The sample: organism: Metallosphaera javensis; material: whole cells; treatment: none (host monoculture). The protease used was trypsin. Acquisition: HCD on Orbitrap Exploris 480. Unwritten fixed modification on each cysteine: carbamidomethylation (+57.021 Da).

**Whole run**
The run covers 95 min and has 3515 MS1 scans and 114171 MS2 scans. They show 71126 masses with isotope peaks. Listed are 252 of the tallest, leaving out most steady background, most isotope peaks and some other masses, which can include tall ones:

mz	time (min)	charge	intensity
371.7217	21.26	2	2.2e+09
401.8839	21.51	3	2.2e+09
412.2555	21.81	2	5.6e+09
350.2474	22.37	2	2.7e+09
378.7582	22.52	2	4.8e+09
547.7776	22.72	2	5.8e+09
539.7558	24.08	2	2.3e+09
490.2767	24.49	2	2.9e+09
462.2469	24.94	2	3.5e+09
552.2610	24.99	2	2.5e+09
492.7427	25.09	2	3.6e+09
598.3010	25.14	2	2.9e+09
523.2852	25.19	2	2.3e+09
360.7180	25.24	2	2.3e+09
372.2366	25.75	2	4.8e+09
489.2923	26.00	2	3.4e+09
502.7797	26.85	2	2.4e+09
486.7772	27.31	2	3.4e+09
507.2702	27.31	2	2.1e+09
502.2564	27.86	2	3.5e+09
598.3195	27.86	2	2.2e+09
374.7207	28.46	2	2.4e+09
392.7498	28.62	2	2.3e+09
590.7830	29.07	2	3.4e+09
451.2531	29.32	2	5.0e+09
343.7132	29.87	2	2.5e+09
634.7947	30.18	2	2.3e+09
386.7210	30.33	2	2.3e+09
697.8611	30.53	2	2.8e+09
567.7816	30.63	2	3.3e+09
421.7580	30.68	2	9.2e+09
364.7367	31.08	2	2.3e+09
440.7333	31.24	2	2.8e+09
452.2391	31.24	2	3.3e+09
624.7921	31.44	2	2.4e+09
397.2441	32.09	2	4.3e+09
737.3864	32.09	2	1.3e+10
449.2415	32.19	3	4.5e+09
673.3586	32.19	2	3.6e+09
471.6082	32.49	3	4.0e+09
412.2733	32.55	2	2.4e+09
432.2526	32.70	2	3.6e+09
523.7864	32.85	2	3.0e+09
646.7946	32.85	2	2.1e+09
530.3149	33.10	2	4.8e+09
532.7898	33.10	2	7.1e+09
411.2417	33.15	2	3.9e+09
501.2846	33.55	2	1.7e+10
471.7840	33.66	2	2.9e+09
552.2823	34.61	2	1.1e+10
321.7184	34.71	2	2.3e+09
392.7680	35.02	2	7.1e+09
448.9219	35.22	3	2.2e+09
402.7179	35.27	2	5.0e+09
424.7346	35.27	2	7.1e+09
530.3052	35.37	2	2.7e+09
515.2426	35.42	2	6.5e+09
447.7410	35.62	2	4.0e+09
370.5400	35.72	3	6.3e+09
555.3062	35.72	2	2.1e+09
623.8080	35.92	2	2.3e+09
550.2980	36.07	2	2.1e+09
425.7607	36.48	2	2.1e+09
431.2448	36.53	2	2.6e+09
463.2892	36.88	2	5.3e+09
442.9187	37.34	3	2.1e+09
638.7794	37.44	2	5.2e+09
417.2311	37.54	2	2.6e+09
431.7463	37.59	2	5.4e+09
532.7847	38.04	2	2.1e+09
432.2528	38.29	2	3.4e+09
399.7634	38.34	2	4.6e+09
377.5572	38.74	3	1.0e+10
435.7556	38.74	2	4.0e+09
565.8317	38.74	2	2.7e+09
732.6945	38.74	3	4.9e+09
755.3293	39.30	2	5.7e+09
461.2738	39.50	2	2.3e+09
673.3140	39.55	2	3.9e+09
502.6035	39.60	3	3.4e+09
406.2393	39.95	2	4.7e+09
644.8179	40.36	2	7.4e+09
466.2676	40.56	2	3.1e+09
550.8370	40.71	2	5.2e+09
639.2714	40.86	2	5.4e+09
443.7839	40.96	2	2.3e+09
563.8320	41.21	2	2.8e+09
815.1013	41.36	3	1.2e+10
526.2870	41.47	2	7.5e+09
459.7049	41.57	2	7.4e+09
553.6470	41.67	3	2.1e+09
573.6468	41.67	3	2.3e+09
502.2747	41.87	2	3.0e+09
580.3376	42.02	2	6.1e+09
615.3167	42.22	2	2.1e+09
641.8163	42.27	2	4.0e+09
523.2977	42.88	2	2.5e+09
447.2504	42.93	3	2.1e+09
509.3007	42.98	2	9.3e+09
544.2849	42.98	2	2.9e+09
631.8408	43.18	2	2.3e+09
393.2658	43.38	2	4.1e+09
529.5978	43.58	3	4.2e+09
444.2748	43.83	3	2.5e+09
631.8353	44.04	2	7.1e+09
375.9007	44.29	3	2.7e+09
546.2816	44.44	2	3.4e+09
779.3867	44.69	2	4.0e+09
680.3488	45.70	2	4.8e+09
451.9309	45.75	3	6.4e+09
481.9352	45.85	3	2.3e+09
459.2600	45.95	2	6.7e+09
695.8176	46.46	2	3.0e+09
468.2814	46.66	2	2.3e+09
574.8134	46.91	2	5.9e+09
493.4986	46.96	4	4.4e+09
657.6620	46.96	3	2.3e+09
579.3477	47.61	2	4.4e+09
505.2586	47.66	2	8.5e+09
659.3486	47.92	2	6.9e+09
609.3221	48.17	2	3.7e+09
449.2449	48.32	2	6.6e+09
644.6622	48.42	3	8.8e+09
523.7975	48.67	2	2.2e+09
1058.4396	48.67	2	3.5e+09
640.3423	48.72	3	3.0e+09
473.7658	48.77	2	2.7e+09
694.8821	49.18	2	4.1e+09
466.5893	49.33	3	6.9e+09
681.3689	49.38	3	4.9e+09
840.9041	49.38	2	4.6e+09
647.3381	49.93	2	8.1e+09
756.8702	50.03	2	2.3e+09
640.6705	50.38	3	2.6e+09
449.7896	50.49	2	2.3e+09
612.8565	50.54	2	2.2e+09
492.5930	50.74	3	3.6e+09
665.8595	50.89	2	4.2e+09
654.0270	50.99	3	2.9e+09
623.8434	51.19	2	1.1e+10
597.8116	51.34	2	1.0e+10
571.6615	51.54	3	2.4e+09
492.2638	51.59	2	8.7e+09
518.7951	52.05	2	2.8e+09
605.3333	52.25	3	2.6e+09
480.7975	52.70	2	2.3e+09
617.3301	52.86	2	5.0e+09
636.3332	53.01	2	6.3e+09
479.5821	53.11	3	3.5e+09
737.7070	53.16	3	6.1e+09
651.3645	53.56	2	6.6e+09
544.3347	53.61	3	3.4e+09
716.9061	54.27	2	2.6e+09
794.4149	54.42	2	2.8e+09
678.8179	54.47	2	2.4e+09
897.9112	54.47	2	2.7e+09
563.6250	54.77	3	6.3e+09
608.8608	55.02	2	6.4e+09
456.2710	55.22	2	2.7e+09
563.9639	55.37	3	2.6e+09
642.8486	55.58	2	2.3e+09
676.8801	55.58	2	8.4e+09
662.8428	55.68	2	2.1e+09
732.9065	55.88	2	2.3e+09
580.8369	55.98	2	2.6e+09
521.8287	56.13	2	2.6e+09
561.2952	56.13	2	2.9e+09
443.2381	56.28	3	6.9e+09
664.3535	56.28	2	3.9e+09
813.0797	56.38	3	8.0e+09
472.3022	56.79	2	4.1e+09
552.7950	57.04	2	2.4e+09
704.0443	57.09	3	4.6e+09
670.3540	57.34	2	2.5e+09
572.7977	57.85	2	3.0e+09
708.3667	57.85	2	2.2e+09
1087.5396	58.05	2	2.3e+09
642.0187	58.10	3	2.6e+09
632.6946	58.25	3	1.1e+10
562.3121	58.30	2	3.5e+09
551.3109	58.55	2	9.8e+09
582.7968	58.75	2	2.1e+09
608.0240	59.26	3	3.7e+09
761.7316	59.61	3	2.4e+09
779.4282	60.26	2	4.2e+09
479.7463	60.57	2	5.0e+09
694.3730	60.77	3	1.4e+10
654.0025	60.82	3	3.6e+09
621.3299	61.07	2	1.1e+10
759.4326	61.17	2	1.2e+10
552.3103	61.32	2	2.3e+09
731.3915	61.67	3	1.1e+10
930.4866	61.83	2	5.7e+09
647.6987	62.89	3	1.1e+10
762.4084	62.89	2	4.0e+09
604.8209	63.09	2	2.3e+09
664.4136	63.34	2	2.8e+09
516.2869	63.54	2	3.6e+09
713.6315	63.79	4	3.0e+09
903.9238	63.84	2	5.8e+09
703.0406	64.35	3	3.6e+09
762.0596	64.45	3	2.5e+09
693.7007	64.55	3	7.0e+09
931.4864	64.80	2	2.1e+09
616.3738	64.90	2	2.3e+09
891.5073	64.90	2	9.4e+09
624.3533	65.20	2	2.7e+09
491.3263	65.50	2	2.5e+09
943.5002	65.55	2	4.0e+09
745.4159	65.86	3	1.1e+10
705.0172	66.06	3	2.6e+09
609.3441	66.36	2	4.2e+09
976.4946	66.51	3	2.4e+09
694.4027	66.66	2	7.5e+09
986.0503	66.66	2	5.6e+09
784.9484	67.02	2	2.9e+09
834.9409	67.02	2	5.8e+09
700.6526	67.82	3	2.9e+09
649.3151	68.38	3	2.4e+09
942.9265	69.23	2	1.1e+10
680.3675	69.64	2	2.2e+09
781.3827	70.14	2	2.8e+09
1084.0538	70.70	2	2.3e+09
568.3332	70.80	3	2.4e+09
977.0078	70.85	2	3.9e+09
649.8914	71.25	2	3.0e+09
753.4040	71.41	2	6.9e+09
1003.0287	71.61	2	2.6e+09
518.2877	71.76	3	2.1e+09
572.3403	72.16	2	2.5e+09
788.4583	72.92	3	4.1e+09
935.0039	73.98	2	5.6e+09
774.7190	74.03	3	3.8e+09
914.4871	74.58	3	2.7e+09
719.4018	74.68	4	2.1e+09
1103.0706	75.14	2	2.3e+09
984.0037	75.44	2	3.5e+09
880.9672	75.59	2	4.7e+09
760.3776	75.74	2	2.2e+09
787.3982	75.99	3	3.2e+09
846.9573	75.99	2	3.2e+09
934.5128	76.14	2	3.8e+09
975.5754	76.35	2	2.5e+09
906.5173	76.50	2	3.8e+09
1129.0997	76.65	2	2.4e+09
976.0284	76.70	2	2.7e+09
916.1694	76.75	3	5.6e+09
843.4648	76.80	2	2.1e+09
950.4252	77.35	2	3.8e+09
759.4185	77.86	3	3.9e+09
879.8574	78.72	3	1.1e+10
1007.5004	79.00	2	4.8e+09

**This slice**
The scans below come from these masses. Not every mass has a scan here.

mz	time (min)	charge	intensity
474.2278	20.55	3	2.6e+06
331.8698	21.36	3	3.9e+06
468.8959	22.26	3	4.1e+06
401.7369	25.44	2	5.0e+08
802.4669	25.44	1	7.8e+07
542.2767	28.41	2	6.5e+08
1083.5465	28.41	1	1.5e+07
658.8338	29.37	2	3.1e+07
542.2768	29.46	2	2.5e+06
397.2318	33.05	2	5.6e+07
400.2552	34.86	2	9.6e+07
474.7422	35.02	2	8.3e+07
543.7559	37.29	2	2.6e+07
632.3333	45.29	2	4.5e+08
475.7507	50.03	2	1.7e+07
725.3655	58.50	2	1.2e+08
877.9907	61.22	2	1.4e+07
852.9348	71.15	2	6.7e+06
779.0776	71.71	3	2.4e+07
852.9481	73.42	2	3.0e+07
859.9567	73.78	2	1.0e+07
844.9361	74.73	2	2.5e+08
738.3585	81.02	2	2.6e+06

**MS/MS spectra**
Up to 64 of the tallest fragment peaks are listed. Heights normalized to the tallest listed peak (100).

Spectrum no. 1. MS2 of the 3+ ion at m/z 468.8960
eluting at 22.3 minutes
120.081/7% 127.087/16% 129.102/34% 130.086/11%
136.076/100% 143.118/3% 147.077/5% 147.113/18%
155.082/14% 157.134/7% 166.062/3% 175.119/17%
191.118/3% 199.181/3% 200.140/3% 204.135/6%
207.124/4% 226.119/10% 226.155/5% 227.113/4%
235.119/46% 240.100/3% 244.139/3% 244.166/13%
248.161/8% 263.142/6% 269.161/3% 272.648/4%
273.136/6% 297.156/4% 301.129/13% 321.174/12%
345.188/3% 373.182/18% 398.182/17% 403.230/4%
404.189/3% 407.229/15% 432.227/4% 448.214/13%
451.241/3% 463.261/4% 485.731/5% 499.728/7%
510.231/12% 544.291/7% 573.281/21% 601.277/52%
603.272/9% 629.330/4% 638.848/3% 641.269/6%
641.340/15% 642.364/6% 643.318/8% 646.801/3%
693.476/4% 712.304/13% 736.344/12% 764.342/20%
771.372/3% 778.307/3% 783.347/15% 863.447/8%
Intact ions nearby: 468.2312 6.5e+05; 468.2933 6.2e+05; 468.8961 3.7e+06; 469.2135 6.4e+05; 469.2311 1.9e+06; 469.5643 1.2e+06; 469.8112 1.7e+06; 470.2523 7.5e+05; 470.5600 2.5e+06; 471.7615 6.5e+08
Matches:
#1 SREPMYPHYPK | high, 99%
Peak assignments: 147.113 y1, 244.166 y2, 407.229 y3, 544.291 y4, 272.648 y4++, 641.340 y5, 321.174 y5++, 244.139 b2, 373.182 b3, 601.277 b5, 764.342 b6, 499.728 b8++, 129.102 y1-H2O, 130.086 y1-NH3, 226.155 y2-H2O, 227.113 b2-NH3, 345.188 a3, 573.281 a5, 736.344 a6, 207.124 internal-PH-CO, 235.119 internal-PH, 273.136 internal-HY-CO, 301.129 internal-HY, 398.182 internal-YPH, 136.076 imm. Y

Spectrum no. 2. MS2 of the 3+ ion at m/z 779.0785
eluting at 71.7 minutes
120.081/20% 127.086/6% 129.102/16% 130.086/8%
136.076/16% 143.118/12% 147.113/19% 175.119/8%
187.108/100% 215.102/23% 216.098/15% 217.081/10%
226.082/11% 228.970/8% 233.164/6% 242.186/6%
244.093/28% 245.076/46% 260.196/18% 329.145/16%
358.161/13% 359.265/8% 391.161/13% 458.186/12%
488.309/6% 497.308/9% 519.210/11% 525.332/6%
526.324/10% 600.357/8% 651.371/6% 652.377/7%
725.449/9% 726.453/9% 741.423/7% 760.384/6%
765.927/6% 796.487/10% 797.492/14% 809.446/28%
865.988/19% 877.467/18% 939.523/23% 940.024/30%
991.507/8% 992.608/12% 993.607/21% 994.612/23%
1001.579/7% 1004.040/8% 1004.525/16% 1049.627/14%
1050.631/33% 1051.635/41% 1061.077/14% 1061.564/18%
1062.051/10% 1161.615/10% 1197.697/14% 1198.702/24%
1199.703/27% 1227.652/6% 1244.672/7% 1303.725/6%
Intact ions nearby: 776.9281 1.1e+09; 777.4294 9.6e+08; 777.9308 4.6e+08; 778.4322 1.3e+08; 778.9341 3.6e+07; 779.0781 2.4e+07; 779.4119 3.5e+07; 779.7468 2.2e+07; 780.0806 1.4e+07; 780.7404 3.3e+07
Matches:
#1 DVNEFLSQVK(+14.02)GLNPDYEIIK | fairly high, 90%
Peak assignments: 147.113 y1, 260.196 y2, 877.467 y7, 991.507 y8, 1161.615 y10, 1303.725 y11, 765.927 y13++, 809.446 y14++, 865.988 y15++, 939.523 y16++, 1004.040 y17++, 215.102 b2, 329.145 b3, 458.186 b4, 129.102 y1-H2O, 130.086 y1-NH3, 242.186 y2-H2O, 187.108 a2, 391.161 internal-NEF, 120.081 imm. F, 136.076 imm. Y, 940.024 y16++ isotope

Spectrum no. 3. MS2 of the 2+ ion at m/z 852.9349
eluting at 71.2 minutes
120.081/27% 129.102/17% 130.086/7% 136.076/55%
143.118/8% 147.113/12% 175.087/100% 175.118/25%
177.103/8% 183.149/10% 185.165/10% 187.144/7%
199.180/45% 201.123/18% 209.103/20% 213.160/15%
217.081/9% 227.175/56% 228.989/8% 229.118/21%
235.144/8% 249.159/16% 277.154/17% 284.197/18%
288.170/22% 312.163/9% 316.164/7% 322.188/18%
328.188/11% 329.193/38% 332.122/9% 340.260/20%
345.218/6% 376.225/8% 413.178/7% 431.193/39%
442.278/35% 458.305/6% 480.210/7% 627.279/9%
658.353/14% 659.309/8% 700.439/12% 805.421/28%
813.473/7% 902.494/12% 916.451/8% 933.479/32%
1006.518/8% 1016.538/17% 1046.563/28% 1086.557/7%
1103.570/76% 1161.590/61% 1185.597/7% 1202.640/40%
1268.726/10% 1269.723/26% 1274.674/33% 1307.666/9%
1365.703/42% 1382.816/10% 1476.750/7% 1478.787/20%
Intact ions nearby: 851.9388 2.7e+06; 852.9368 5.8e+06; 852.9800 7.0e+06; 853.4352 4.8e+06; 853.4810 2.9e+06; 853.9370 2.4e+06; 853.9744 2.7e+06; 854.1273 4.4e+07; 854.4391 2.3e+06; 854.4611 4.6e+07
Matches:
#1 VEW(+15.99)IDLQFTDLPGR | fairly high, 90%
Peak assignments: 175.118 y1, 329.193 y3, 442.278 y4, 658.353 y6, 805.421 y7, 933.479 y8, 1046.563 y9, 1161.590 y10, 1274.674 y11, 1476.750 y12, 229.118 b2, 431.193 b3, 659.309 b5, 312.163 y3-NH3, 916.451 y8-NH3, 413.178 b3-H2O, 201.123 a2, 120.081 imm. F

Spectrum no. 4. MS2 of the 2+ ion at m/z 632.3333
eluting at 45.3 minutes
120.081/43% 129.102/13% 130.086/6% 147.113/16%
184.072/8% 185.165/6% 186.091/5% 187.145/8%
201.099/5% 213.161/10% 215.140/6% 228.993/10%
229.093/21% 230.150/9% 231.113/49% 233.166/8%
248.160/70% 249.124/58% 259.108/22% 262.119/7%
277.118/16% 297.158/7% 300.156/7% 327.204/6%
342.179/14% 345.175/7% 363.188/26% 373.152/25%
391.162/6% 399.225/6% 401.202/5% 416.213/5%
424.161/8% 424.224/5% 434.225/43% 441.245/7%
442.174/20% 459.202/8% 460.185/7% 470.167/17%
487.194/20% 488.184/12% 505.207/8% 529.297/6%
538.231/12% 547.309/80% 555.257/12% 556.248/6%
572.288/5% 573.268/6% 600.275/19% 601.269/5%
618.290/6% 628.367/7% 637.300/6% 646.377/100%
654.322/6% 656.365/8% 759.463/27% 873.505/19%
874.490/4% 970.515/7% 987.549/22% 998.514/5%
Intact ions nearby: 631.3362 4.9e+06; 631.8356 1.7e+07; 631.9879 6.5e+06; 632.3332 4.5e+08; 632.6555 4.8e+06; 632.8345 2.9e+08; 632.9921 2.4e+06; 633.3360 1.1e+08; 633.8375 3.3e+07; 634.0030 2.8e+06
Matches:
#1 EFNNIVLADTK | high, 99%
Peak assignments: 147.113 y1, 248.160 y2, 363.188 y3, 434.225 y4, 547.309 y5, 646.377 y6, 759.463 y7, 873.505 y8, 987.549 y9, 277.118 b2, 391.162 b3, 505.207 b4, 618.290 b5, 129.102 y1-H2O, 130.086 y1-NH3, 230.150 y2-H2O, 345.175 y3-H2O, 416.213 y4-H2O, 529.297 y5-H2O, 628.367 y6-H2O, 970.515 y9-NH3, 259.108 b2-H2O, 373.152 b3-H2O, 487.194 b4-H2O, 488.184 b4-NH3, 600.275 b5-H2O, 249.124 a2, 185.165 internal-IV-CO, 201.099 internal-NN-CO, 213.161 internal-IV, 229.093 internal-NN, 262.119 internal-FN, 300.156 internal-LAD, 327.204 internal-NIV, 342.179 internal-NNI, 399.225 internal-VLAD, 401.202 internal-LADT, 441.245 internal-NNIV, 120.081 imm. F

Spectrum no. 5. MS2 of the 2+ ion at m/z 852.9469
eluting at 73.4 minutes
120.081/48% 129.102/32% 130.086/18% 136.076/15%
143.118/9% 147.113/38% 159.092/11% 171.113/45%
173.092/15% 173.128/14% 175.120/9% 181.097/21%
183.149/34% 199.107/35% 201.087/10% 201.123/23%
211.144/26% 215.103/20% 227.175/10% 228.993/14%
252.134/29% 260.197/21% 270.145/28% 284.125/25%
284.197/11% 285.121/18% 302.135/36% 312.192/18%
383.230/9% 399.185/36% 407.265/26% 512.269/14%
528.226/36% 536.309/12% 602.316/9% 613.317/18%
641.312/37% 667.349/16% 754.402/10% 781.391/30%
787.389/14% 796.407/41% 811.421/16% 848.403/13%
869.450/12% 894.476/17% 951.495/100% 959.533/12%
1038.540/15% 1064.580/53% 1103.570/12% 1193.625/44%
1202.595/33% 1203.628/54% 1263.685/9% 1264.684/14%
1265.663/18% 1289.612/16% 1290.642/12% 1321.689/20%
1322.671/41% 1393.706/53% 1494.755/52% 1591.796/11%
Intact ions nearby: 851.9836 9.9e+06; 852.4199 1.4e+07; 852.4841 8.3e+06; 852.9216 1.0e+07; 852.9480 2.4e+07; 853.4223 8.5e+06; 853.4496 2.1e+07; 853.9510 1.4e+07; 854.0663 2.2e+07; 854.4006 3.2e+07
Matches: unknown

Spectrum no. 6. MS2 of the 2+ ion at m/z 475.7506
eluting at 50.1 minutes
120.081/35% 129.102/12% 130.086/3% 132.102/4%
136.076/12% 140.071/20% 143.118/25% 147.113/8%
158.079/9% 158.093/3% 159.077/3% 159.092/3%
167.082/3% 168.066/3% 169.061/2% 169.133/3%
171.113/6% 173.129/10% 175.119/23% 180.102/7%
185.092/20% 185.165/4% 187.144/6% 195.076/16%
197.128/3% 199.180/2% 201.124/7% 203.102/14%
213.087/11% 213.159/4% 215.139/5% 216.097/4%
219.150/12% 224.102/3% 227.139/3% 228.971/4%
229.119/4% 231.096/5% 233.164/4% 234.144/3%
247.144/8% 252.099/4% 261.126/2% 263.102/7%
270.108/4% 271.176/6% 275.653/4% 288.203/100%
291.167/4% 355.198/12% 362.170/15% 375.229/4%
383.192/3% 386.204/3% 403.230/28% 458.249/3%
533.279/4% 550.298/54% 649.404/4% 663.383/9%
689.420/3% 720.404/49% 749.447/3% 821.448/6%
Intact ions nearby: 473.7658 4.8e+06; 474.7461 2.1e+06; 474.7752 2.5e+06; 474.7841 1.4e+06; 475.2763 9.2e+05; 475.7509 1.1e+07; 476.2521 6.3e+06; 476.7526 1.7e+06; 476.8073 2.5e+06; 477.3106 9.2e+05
Matches:
#1 ETGLFDLR | high, 99%
Peak assignments: 175.119 y1, 288.203 y2, 403.230 y3, 550.298 y4, 275.653 y4++, 663.383 y5, 720.404 y6, 821.448 y7, 231.096 b2, 158.093 y1-NH3, 271.176 y2-NH3, 386.204 y3-NH3, 213.087 b2-H2O, 270.108 b3-H2O, 383.192 b4-H2O, 203.102 a2, 143.118 internal-GL-CO, 159.077 internal-TG, 171.113 internal-GL, 201.124 internal-DL-CO, 229.119 internal-DL, 263.102 internal-FD, 120.081 imm. F

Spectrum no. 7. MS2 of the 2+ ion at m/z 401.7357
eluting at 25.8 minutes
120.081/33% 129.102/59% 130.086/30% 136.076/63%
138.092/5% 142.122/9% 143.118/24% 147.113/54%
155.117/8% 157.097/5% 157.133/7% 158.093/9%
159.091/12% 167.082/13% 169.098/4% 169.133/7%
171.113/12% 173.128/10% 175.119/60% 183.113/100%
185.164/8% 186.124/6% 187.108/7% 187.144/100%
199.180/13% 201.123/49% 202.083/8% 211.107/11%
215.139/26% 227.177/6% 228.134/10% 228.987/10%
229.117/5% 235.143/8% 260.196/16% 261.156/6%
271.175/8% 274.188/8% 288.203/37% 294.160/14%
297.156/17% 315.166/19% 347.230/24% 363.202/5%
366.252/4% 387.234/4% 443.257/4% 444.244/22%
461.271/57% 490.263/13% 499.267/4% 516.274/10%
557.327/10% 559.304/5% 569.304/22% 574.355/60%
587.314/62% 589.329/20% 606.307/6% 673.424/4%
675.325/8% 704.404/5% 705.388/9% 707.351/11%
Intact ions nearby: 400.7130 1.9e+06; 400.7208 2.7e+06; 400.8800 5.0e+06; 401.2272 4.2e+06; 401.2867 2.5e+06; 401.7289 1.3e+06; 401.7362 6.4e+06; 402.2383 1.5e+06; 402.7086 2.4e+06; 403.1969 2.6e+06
Matches:
#1 EVLNSIK | high, 98%
Peak assignments: 147.113 y1, 260.196 y2, 347.230 y3, 461.271 y4, 574.355 y5, 673.424 y6, 229.117 b2, 129.102 y1-H2O, 130.086 y1-NH3, 443.257 y4-H2O, 444.244 y4-NH3, 557.327 y5-NH3, 211.107 b2-H2O, 201.123 a2, 297.156 internal-LNS-H2O, 315.166 internal-LNS

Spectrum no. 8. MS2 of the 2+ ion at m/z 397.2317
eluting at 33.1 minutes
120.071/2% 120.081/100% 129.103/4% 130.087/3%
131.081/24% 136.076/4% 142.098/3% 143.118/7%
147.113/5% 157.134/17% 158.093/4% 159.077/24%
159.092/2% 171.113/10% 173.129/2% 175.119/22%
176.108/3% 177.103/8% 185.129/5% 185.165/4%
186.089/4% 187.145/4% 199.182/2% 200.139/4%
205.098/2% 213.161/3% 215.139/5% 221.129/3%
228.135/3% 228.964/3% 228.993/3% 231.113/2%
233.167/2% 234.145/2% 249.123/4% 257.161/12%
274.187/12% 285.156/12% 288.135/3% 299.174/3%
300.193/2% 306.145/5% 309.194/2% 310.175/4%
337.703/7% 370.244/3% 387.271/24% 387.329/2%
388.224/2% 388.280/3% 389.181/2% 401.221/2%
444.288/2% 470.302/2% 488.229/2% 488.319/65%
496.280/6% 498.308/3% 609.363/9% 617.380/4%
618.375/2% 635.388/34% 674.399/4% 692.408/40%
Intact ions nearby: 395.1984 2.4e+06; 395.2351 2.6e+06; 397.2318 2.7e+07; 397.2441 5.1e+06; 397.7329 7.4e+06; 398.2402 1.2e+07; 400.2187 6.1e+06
Matches:
#1 TGFTIVR | high, 99%
Peak assignments: 175.119 y1, 274.187 y2, 387.271 y3, 488.319 y4, 635.388 y5, 692.408 y6, 159.077 b2, 306.145 b3, 158.093 y1-NH3, 257.161 y2-NH3, 370.244 y3-NH3, 617.380 y5-H2O, 309.194 y5-H2O++, 674.399 y6-H2O, 337.703 y6-H2O++, 288.135 b3-H2O, 389.181 b4-H2O, 131.081 a2, 388.224 prec-H2O++, 177.103 internal-GF-CO, 185.165 internal-IV-CO, 187.145 internal-TI-CO, 205.098 internal-GF, 213.161 internal-IV, 215.139 internal-TI, 221.129 internal-FT-CO, 231.113 internal-FT-H2O, 249.123 internal-FT, 120.081 imm. F

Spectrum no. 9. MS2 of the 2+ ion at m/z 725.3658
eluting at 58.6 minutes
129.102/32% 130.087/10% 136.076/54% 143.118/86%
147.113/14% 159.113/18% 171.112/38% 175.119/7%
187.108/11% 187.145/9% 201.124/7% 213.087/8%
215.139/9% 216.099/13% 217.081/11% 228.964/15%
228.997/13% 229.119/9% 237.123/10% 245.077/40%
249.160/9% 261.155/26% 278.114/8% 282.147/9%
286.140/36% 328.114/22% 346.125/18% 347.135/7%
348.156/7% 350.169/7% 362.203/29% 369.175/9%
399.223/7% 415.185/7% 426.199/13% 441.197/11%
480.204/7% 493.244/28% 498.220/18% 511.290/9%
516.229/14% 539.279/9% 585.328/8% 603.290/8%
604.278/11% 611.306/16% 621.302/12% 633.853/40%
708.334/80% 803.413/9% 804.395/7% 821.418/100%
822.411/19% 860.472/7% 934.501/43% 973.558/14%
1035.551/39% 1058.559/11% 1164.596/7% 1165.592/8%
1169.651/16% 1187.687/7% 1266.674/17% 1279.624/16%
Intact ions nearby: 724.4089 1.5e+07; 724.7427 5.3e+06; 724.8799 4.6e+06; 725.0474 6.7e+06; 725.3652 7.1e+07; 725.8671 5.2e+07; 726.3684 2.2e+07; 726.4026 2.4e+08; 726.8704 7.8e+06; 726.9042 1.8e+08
Matches:
#1 GLDETILSQMTNK | high, 99%
Peak assignments: 147.113 y1, 261.155 y2, 362.203 y3, 493.244 y4, 621.302 y5, 708.334 y6, 821.418 y7, 934.501 y8, 1035.551 y9, 1164.596 y10, 1279.624 y11, 171.112 b2, 286.140 b3, 415.185 b4, 516.229 b5, 129.102 y1-H2O, 130.087 y1-NH3, 603.290 y5-H2O, 604.278 y5-NH3, 803.413 y7-H2O, 804.395 y7-NH3, 498.220 b5-H2O, 611.306 b6-H2O, 143.118 a2, 187.145 internal-TI-CO, 201.124 internal-LS, 215.139 internal-TI, 216.099 internal-SQ, 217.081 internal-DE-CO, 229.119 internal-LD, 245.077 internal-DE, 328.114 internal-DET-H2O, 346.125 internal-DET, 347.135 internal-SQM, 1165.592 y10 isotope

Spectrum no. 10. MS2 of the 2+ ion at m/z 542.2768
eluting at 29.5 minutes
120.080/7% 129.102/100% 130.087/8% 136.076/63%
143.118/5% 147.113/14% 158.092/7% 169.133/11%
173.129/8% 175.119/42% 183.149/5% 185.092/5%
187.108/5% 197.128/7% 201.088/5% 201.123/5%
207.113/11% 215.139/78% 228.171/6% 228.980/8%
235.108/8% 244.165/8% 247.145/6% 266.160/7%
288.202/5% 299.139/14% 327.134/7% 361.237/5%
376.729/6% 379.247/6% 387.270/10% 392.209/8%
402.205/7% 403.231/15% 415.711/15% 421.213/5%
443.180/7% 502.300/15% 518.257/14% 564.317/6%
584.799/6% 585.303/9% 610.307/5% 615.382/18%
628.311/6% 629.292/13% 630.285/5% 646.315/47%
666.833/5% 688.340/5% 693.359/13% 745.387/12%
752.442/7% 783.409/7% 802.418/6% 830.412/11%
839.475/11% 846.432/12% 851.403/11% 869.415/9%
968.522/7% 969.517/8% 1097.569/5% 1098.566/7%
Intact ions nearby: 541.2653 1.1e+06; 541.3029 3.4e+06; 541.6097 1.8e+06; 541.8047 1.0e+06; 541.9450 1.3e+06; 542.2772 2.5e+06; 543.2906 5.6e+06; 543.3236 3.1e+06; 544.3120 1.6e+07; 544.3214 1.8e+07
Matches:
#1 HKLPDDYPV | fairly high, 90%
Peak assignments: 215.139 y2, 266.160 b2, 379.247 b3, 869.415 b7, 197.128 y2-H2O, 361.237 b3-H2O, 688.340 b6-H2O, 851.403 b7-H2O, 136.076 imm. Y

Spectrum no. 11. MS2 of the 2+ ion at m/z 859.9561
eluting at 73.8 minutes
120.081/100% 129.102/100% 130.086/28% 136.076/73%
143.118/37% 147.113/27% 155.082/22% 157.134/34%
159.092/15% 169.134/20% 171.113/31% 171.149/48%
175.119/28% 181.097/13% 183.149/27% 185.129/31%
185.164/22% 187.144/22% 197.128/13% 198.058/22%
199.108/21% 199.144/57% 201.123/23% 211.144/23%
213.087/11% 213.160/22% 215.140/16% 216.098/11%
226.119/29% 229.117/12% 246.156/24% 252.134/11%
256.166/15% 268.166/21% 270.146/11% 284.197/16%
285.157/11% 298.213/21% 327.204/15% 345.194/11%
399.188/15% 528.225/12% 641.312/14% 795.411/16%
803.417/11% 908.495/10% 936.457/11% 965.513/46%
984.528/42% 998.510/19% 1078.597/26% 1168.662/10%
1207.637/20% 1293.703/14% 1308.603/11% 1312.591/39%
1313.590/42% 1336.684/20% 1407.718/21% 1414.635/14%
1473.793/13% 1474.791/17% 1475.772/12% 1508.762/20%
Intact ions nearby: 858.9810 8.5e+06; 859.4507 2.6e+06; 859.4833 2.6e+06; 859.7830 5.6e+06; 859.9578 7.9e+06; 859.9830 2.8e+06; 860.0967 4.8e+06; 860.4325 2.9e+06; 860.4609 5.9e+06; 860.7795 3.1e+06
Matches: unidentified

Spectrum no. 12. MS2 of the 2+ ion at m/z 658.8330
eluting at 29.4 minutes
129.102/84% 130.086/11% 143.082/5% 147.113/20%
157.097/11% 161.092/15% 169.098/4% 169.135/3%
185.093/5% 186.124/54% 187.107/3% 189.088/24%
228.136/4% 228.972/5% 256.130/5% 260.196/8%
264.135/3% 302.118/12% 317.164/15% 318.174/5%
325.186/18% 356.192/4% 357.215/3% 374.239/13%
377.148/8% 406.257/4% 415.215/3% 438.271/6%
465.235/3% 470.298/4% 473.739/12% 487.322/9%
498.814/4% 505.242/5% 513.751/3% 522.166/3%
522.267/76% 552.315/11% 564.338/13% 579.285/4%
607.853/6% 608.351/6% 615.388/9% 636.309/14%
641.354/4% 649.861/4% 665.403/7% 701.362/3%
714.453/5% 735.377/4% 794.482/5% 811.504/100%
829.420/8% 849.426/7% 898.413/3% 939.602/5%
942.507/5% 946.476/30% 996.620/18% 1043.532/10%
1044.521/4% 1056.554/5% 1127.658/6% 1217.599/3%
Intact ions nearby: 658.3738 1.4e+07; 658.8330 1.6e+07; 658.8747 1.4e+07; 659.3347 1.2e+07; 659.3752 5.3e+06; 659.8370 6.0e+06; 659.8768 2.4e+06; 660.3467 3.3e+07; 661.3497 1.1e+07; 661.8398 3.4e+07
Matches:
#1 VSSPPNVGGGFGNK | high, 99%
Peak assignments: 147.113 y1, 318.174 y3, 522.267 y5, 579.285 y6, 636.309 y7, 735.377 y8, 849.426 y9, 946.476 y10, 473.739 y10++, 1043.532 y11, 1217.599 y13, 187.107 b2, 129.102 y1-H2O, 130.086 y1-NH3, 505.242 y5-NH3, 465.235 y10-NH3++, 513.751 y11-NH3++, 169.098 b2-H2O, 256.130 b3-H2O
Probably co-isolated: TSMGKPVQINLK (2+), giving 189.088 b2, 260.196 y2, 374.239 y3, 377.148 b4, 487.322 y4, 701.362 b7, 714.453 y6, 811.504 y7, 829.420 b8, 939.602 y8, 942.507 b9, 996.620 y9, 1056.554 b10, 1127.658 y10

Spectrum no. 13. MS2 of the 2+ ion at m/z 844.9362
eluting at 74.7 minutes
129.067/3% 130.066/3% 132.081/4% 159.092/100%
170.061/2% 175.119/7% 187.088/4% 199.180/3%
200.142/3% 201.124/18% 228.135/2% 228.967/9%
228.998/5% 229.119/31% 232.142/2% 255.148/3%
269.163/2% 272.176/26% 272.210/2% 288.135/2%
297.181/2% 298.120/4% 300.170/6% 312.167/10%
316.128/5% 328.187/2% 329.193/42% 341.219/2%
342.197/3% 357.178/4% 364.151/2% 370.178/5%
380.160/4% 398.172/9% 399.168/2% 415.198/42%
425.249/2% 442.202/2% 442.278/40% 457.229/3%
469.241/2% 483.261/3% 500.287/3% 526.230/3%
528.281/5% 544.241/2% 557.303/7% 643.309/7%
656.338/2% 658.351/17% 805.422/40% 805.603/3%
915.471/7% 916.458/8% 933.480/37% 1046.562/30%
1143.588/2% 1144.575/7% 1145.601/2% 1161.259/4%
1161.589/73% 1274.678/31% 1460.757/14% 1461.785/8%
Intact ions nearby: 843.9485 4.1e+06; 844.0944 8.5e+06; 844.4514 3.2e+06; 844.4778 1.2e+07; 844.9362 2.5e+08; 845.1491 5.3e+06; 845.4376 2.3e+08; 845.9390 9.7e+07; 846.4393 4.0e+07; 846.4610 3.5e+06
Relative to scan 3, the neutral mass is about 16.00 Da lighter. Shared peaks include that scan's y3, y4, y6, y7, y8, y9, y10 and y11. Shifted by that mass: that scan's b3 to 415.198, b5 to 643.309, y12 to 1460.757.
Matches:
#1 VEWIDLQFTDLPGR | high, 99%
Peak assignments: 175.119 y1, 232.142 y2, 329.193 y3, 442.278 y4, 557.303 y5, 658.351 y6, 805.422 y7, 933.480 y8, 1046.562 y9, 1161.589 y10, 1274.678 y11, 1460.757 y12, 229.119 b2, 415.198 b3, 528.281 b4, 643.309 b5, 312.167 y3-NH3, 425.249 y4-NH3, 915.471 y8-H2O, 916.458 y8-NH3, 1143.588 y10-H2O, 201.124 a2, 500.287 a4, 272.176 internal-WI-CO, 288.135 internal-EW-CO, 298.120 internal-EW-H2O, 300.170 internal-WI, 316.128 internal-EW, 357.178 internal-DLQ, 364.151 internal-FTD, 544.241 internal-EWID, 159.092 imm. W

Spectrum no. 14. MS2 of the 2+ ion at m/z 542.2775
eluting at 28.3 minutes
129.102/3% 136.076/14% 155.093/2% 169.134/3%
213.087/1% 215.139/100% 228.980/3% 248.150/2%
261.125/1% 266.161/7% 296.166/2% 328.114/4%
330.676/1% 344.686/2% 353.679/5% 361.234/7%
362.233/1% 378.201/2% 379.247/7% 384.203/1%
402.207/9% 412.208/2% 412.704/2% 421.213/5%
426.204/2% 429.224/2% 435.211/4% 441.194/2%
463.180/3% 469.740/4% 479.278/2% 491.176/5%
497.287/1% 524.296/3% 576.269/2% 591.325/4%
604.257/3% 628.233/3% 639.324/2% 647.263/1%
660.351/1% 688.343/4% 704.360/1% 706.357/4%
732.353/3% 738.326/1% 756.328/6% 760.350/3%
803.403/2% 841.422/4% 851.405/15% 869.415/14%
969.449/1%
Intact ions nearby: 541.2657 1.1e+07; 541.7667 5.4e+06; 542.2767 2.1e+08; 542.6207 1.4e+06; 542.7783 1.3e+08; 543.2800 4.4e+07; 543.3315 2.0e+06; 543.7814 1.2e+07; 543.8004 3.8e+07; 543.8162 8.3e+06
Same precursor as scan 10. Shared peaks include that scan's b2, b3, b7 and y2.
Matches:
#1 HKLPDDYPV | high, 99%
Peak assignments: 215.139 y2, 378.201 y3, 266.161 b2, 379.247 b3, 591.325 b5, 296.166 b5++, 706.357 b6, 353.679 b6++, 869.415 b7, 435.211 b7++, 248.150 b2-H2O, 361.234 b3-H2O, 688.343 b6-H2O, 851.405 b7-H2O, 426.204 b7-H2O++, 841.422 a7, 213.087 internal-PD, 261.125 internal-YP, 328.114 internal-PDD, 491.176 internal-PDDY, 136.076 imm. Y

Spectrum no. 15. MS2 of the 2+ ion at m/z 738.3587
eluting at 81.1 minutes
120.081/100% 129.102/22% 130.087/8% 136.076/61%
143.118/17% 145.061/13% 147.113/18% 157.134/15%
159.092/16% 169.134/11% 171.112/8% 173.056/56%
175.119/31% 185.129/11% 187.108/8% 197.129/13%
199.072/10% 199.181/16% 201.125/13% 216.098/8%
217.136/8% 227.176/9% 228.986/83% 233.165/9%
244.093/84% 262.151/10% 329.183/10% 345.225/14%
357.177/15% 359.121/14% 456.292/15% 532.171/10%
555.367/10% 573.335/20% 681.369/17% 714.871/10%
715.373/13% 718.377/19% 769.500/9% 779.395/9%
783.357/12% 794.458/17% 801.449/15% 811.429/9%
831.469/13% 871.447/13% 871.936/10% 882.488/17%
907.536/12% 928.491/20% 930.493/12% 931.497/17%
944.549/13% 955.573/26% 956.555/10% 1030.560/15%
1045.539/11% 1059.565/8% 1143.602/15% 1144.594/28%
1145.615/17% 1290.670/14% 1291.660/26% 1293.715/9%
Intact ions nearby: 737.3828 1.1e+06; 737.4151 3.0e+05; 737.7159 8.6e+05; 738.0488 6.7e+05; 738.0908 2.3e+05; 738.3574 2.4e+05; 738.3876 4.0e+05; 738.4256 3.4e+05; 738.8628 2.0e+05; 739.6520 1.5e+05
Matches:
#1 (+42.01)-MDQDLLDDLLSR | medium, 75%
Peak assignments: 175.119 y1, 262.151 y2, 718.377 y6, 831.469 y7, 944.549 y8, 1059.565 y9, 532.171 b4

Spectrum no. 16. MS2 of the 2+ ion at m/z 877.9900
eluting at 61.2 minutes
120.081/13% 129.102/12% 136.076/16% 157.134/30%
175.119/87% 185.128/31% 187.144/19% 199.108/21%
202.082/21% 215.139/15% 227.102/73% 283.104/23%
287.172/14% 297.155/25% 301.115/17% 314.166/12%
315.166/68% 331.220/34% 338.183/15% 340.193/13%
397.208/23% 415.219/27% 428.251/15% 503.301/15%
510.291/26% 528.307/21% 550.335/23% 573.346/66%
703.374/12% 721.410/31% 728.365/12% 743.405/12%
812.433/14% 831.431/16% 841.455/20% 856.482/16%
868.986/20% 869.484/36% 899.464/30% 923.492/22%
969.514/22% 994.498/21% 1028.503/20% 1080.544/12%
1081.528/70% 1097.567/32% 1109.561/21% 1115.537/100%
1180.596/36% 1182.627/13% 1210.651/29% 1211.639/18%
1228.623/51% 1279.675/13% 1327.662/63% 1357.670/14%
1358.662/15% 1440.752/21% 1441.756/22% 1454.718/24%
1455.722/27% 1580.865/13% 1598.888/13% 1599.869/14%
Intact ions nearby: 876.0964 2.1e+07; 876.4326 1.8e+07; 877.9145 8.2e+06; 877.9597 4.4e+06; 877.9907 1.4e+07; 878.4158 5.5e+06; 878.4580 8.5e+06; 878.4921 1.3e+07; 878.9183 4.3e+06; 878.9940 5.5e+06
Matches: unidentified

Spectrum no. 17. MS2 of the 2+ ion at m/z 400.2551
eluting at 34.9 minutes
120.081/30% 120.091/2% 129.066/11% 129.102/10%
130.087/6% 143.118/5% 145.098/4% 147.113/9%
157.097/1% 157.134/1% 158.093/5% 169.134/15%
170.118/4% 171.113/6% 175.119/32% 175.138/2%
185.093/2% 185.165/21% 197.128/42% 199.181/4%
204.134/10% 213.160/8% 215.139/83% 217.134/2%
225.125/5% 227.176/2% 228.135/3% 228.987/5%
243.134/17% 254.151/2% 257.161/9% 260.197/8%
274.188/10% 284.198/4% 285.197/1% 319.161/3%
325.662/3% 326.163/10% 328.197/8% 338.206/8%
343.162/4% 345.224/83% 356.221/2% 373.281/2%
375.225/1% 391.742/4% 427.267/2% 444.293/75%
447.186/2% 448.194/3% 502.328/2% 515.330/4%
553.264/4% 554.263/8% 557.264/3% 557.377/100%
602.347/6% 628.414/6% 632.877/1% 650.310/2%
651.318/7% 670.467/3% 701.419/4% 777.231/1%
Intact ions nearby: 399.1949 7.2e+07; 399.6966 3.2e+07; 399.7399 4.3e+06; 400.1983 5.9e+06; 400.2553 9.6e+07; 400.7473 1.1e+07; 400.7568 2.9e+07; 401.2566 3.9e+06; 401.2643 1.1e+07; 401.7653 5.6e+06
Matches:
#1 EILVAVR | high, 99%
Peak assignments: 175.119 y1, 274.188 y2, 345.224 y3, 444.293 y4, 557.377 y5, 670.467 y6, 243.134 b2, 356.221 b3, 158.093 y1-NH3, 257.161 y2-NH3, 328.197 y3-NH3, 427.267 y4-NH3, 225.125 b2-H2O, 338.206 b3-H2O, 215.139 a2, 391.742 prec-NH3++, 143.118 internal-VA-CO, 171.113 internal-VA, 185.165 internal-LV-CO, 199.181 internal-IL-CO, 213.160 internal-LV, 227.176 internal-IL, 284.198 internal-LVA

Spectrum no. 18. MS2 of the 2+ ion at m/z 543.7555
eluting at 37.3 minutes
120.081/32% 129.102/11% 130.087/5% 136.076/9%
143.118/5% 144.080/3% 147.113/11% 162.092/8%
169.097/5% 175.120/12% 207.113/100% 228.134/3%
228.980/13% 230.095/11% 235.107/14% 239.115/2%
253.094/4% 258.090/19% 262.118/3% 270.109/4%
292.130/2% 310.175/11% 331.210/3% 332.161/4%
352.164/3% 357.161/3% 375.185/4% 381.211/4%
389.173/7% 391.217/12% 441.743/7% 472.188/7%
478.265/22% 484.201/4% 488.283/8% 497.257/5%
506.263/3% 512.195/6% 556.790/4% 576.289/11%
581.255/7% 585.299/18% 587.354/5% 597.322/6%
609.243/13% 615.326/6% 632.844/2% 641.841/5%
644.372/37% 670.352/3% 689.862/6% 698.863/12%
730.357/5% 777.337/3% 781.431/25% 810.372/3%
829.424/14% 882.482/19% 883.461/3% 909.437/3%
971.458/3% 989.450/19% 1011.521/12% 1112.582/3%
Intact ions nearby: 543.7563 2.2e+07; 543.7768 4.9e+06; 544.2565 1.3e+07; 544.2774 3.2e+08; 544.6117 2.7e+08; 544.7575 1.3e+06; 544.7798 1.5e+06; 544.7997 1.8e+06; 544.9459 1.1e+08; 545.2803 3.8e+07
Matches:
#1 PCVDHPAYK | high, 99%
Peak assignments: 147.113 y1, 310.175 y2, 381.211 y3, 478.265 y4, 615.326 y5, 730.357 y6, 829.424 y7, 989.450 y8, 258.090 b2, 357.161 b3, 472.188 b4, 609.243 b5, 777.337 b7, 389.173 b7++, 129.102 y1-H2O, 130.087 y1-NH3, 971.458 y8-H2O, 230.095 a2, 581.255 a5, 332.161 internal-PAY, 352.164 internal-VDH, 512.195 internal-CVDH, 136.076 imm. Y

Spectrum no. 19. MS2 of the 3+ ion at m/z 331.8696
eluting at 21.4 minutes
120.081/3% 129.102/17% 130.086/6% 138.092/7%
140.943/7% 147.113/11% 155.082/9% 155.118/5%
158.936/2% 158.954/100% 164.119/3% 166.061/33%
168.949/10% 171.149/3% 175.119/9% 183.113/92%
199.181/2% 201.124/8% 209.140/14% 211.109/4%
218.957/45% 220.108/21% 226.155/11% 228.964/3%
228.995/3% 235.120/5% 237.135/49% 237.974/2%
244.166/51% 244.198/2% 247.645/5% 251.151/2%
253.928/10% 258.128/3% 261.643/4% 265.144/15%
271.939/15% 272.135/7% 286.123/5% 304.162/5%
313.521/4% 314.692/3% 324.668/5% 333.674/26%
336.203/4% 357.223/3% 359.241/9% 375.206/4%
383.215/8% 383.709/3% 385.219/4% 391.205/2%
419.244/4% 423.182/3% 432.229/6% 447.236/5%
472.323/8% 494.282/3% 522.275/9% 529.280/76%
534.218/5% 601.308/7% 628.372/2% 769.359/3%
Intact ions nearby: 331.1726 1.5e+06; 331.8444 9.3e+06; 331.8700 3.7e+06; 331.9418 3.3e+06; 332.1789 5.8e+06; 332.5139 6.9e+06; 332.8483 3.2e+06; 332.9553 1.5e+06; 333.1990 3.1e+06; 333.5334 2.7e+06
Matches:
#1 RDLHLIAR | fairly high, 90%
Peak assignments: 175.119 y1, 359.241 y3, 472.323 y4, 272.135 b2, 385.219 b3, 522.275 b4, 261.643 b4++, 357.223 a3, 494.282 a4

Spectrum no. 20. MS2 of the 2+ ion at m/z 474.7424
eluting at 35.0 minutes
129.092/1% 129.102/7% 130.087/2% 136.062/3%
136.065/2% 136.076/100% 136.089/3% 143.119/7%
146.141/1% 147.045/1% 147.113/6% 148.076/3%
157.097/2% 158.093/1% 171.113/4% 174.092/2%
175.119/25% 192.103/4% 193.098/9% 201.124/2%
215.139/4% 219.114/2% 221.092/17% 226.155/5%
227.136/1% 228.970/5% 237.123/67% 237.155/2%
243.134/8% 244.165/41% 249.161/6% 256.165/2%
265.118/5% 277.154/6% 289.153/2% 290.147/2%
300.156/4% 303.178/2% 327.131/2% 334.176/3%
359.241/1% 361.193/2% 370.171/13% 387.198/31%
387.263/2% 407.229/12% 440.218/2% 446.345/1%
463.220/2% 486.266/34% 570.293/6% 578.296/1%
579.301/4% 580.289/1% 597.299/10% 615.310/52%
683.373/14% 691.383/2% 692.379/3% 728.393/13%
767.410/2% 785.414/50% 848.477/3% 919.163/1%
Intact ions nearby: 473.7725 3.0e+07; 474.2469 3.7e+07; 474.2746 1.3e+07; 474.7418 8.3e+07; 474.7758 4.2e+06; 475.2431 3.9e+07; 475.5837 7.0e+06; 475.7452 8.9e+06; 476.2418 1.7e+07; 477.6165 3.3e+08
Matches:
#1 YGIEVPDR | high, 99%
Peak assignments: 175.119 y1, 290.147 y2, 387.198 y3, 486.266 y4, 615.310 y5, 728.393 y6, 785.414 y7, 221.092 b2, 334.176 b3, 463.220 b4, 158.093 y1-NH3, 370.171 y3-NH3, 597.299 y5-H2O, 767.410 y7-H2O, 193.098 a2, 143.119 internal-GI-CO, 171.113 internal-GI, 215.139 internal-IE-CO, 243.134 internal-IE, 300.156 internal-GIE, 136.076 imm. Y

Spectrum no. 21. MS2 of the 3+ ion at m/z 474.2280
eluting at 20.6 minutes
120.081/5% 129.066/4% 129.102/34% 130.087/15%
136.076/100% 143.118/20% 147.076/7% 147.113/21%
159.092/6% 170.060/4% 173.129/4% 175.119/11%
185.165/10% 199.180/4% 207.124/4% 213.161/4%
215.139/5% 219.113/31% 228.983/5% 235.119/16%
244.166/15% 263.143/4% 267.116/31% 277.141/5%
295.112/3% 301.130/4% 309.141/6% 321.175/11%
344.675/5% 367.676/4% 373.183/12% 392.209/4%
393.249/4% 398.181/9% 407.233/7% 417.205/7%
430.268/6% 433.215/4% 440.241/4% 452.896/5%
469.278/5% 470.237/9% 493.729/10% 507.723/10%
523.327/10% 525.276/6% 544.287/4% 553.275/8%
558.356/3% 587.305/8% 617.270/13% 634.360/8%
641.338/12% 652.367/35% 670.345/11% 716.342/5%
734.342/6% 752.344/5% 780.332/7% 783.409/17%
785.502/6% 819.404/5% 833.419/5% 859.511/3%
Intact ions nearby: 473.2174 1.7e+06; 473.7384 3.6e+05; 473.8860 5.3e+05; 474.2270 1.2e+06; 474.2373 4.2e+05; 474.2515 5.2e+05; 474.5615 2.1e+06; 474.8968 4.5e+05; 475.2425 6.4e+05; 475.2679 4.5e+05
Compared with scan 1, this peptide measures about 16.00 Da heavier. Recurring here: that scan's b3, y1, y2, y3, y4, y5 and y5++. Moved by the same mass, divided by the ion's charge: that scan's b5 to 617.270, b6 to 780.332, b8++ to 507.723.
Matches:
#1 SREPM(+15.99)YPHYPK | high, 99%
Peak assignments: 147.113 y1, 244.166 y2, 407.233 y3, 544.287 y4, 641.338 y5, 321.175 y5++, 373.183 b3, 470.237 b4, 617.270 b5, 309.141 b5++, 780.332 b6, 507.723 b8++, 129.102 y1-H2O, 130.087 y1-NH3, 553.275 b5-CH4SO, 752.344 a6, 452.896 prec-CH4SO+++, 398.181 internal-YPH, 136.076 imm. Y

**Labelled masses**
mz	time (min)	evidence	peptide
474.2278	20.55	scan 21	SREPM(+15.99)YPHYPK
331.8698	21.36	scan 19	RDLHLIAR
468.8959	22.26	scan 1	SREPMYPHYPK
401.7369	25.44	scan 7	EVLNSIK
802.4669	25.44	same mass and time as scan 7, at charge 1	EVLNSIK
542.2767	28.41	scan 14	HKLPDDYPV
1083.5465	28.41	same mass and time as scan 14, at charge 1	HKLPDDYPV
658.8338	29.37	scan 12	VSSPPNVGGGFGNK
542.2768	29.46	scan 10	HKLPDDYPV
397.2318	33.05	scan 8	TGFTIVR
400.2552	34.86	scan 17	EILVAVR
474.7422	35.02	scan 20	YGIEVPDR
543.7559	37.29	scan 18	PCVDHPAYK
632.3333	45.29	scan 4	EFNNIVLADTK
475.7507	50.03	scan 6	ETGLFDLR
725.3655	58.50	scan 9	GLDETILSQMTNK
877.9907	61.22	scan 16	unknown
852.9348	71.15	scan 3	VEW(+15.99)IDLQFTDLPGR
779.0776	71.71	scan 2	DVNEFLSQVK(+14.02)GLNPDYEIIK
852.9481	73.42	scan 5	unknown
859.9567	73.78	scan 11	unknown
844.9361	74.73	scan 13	VEWIDLQFTDLPGR
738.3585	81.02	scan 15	(+42.01)-MDQDLLDDLLSR (uncertain)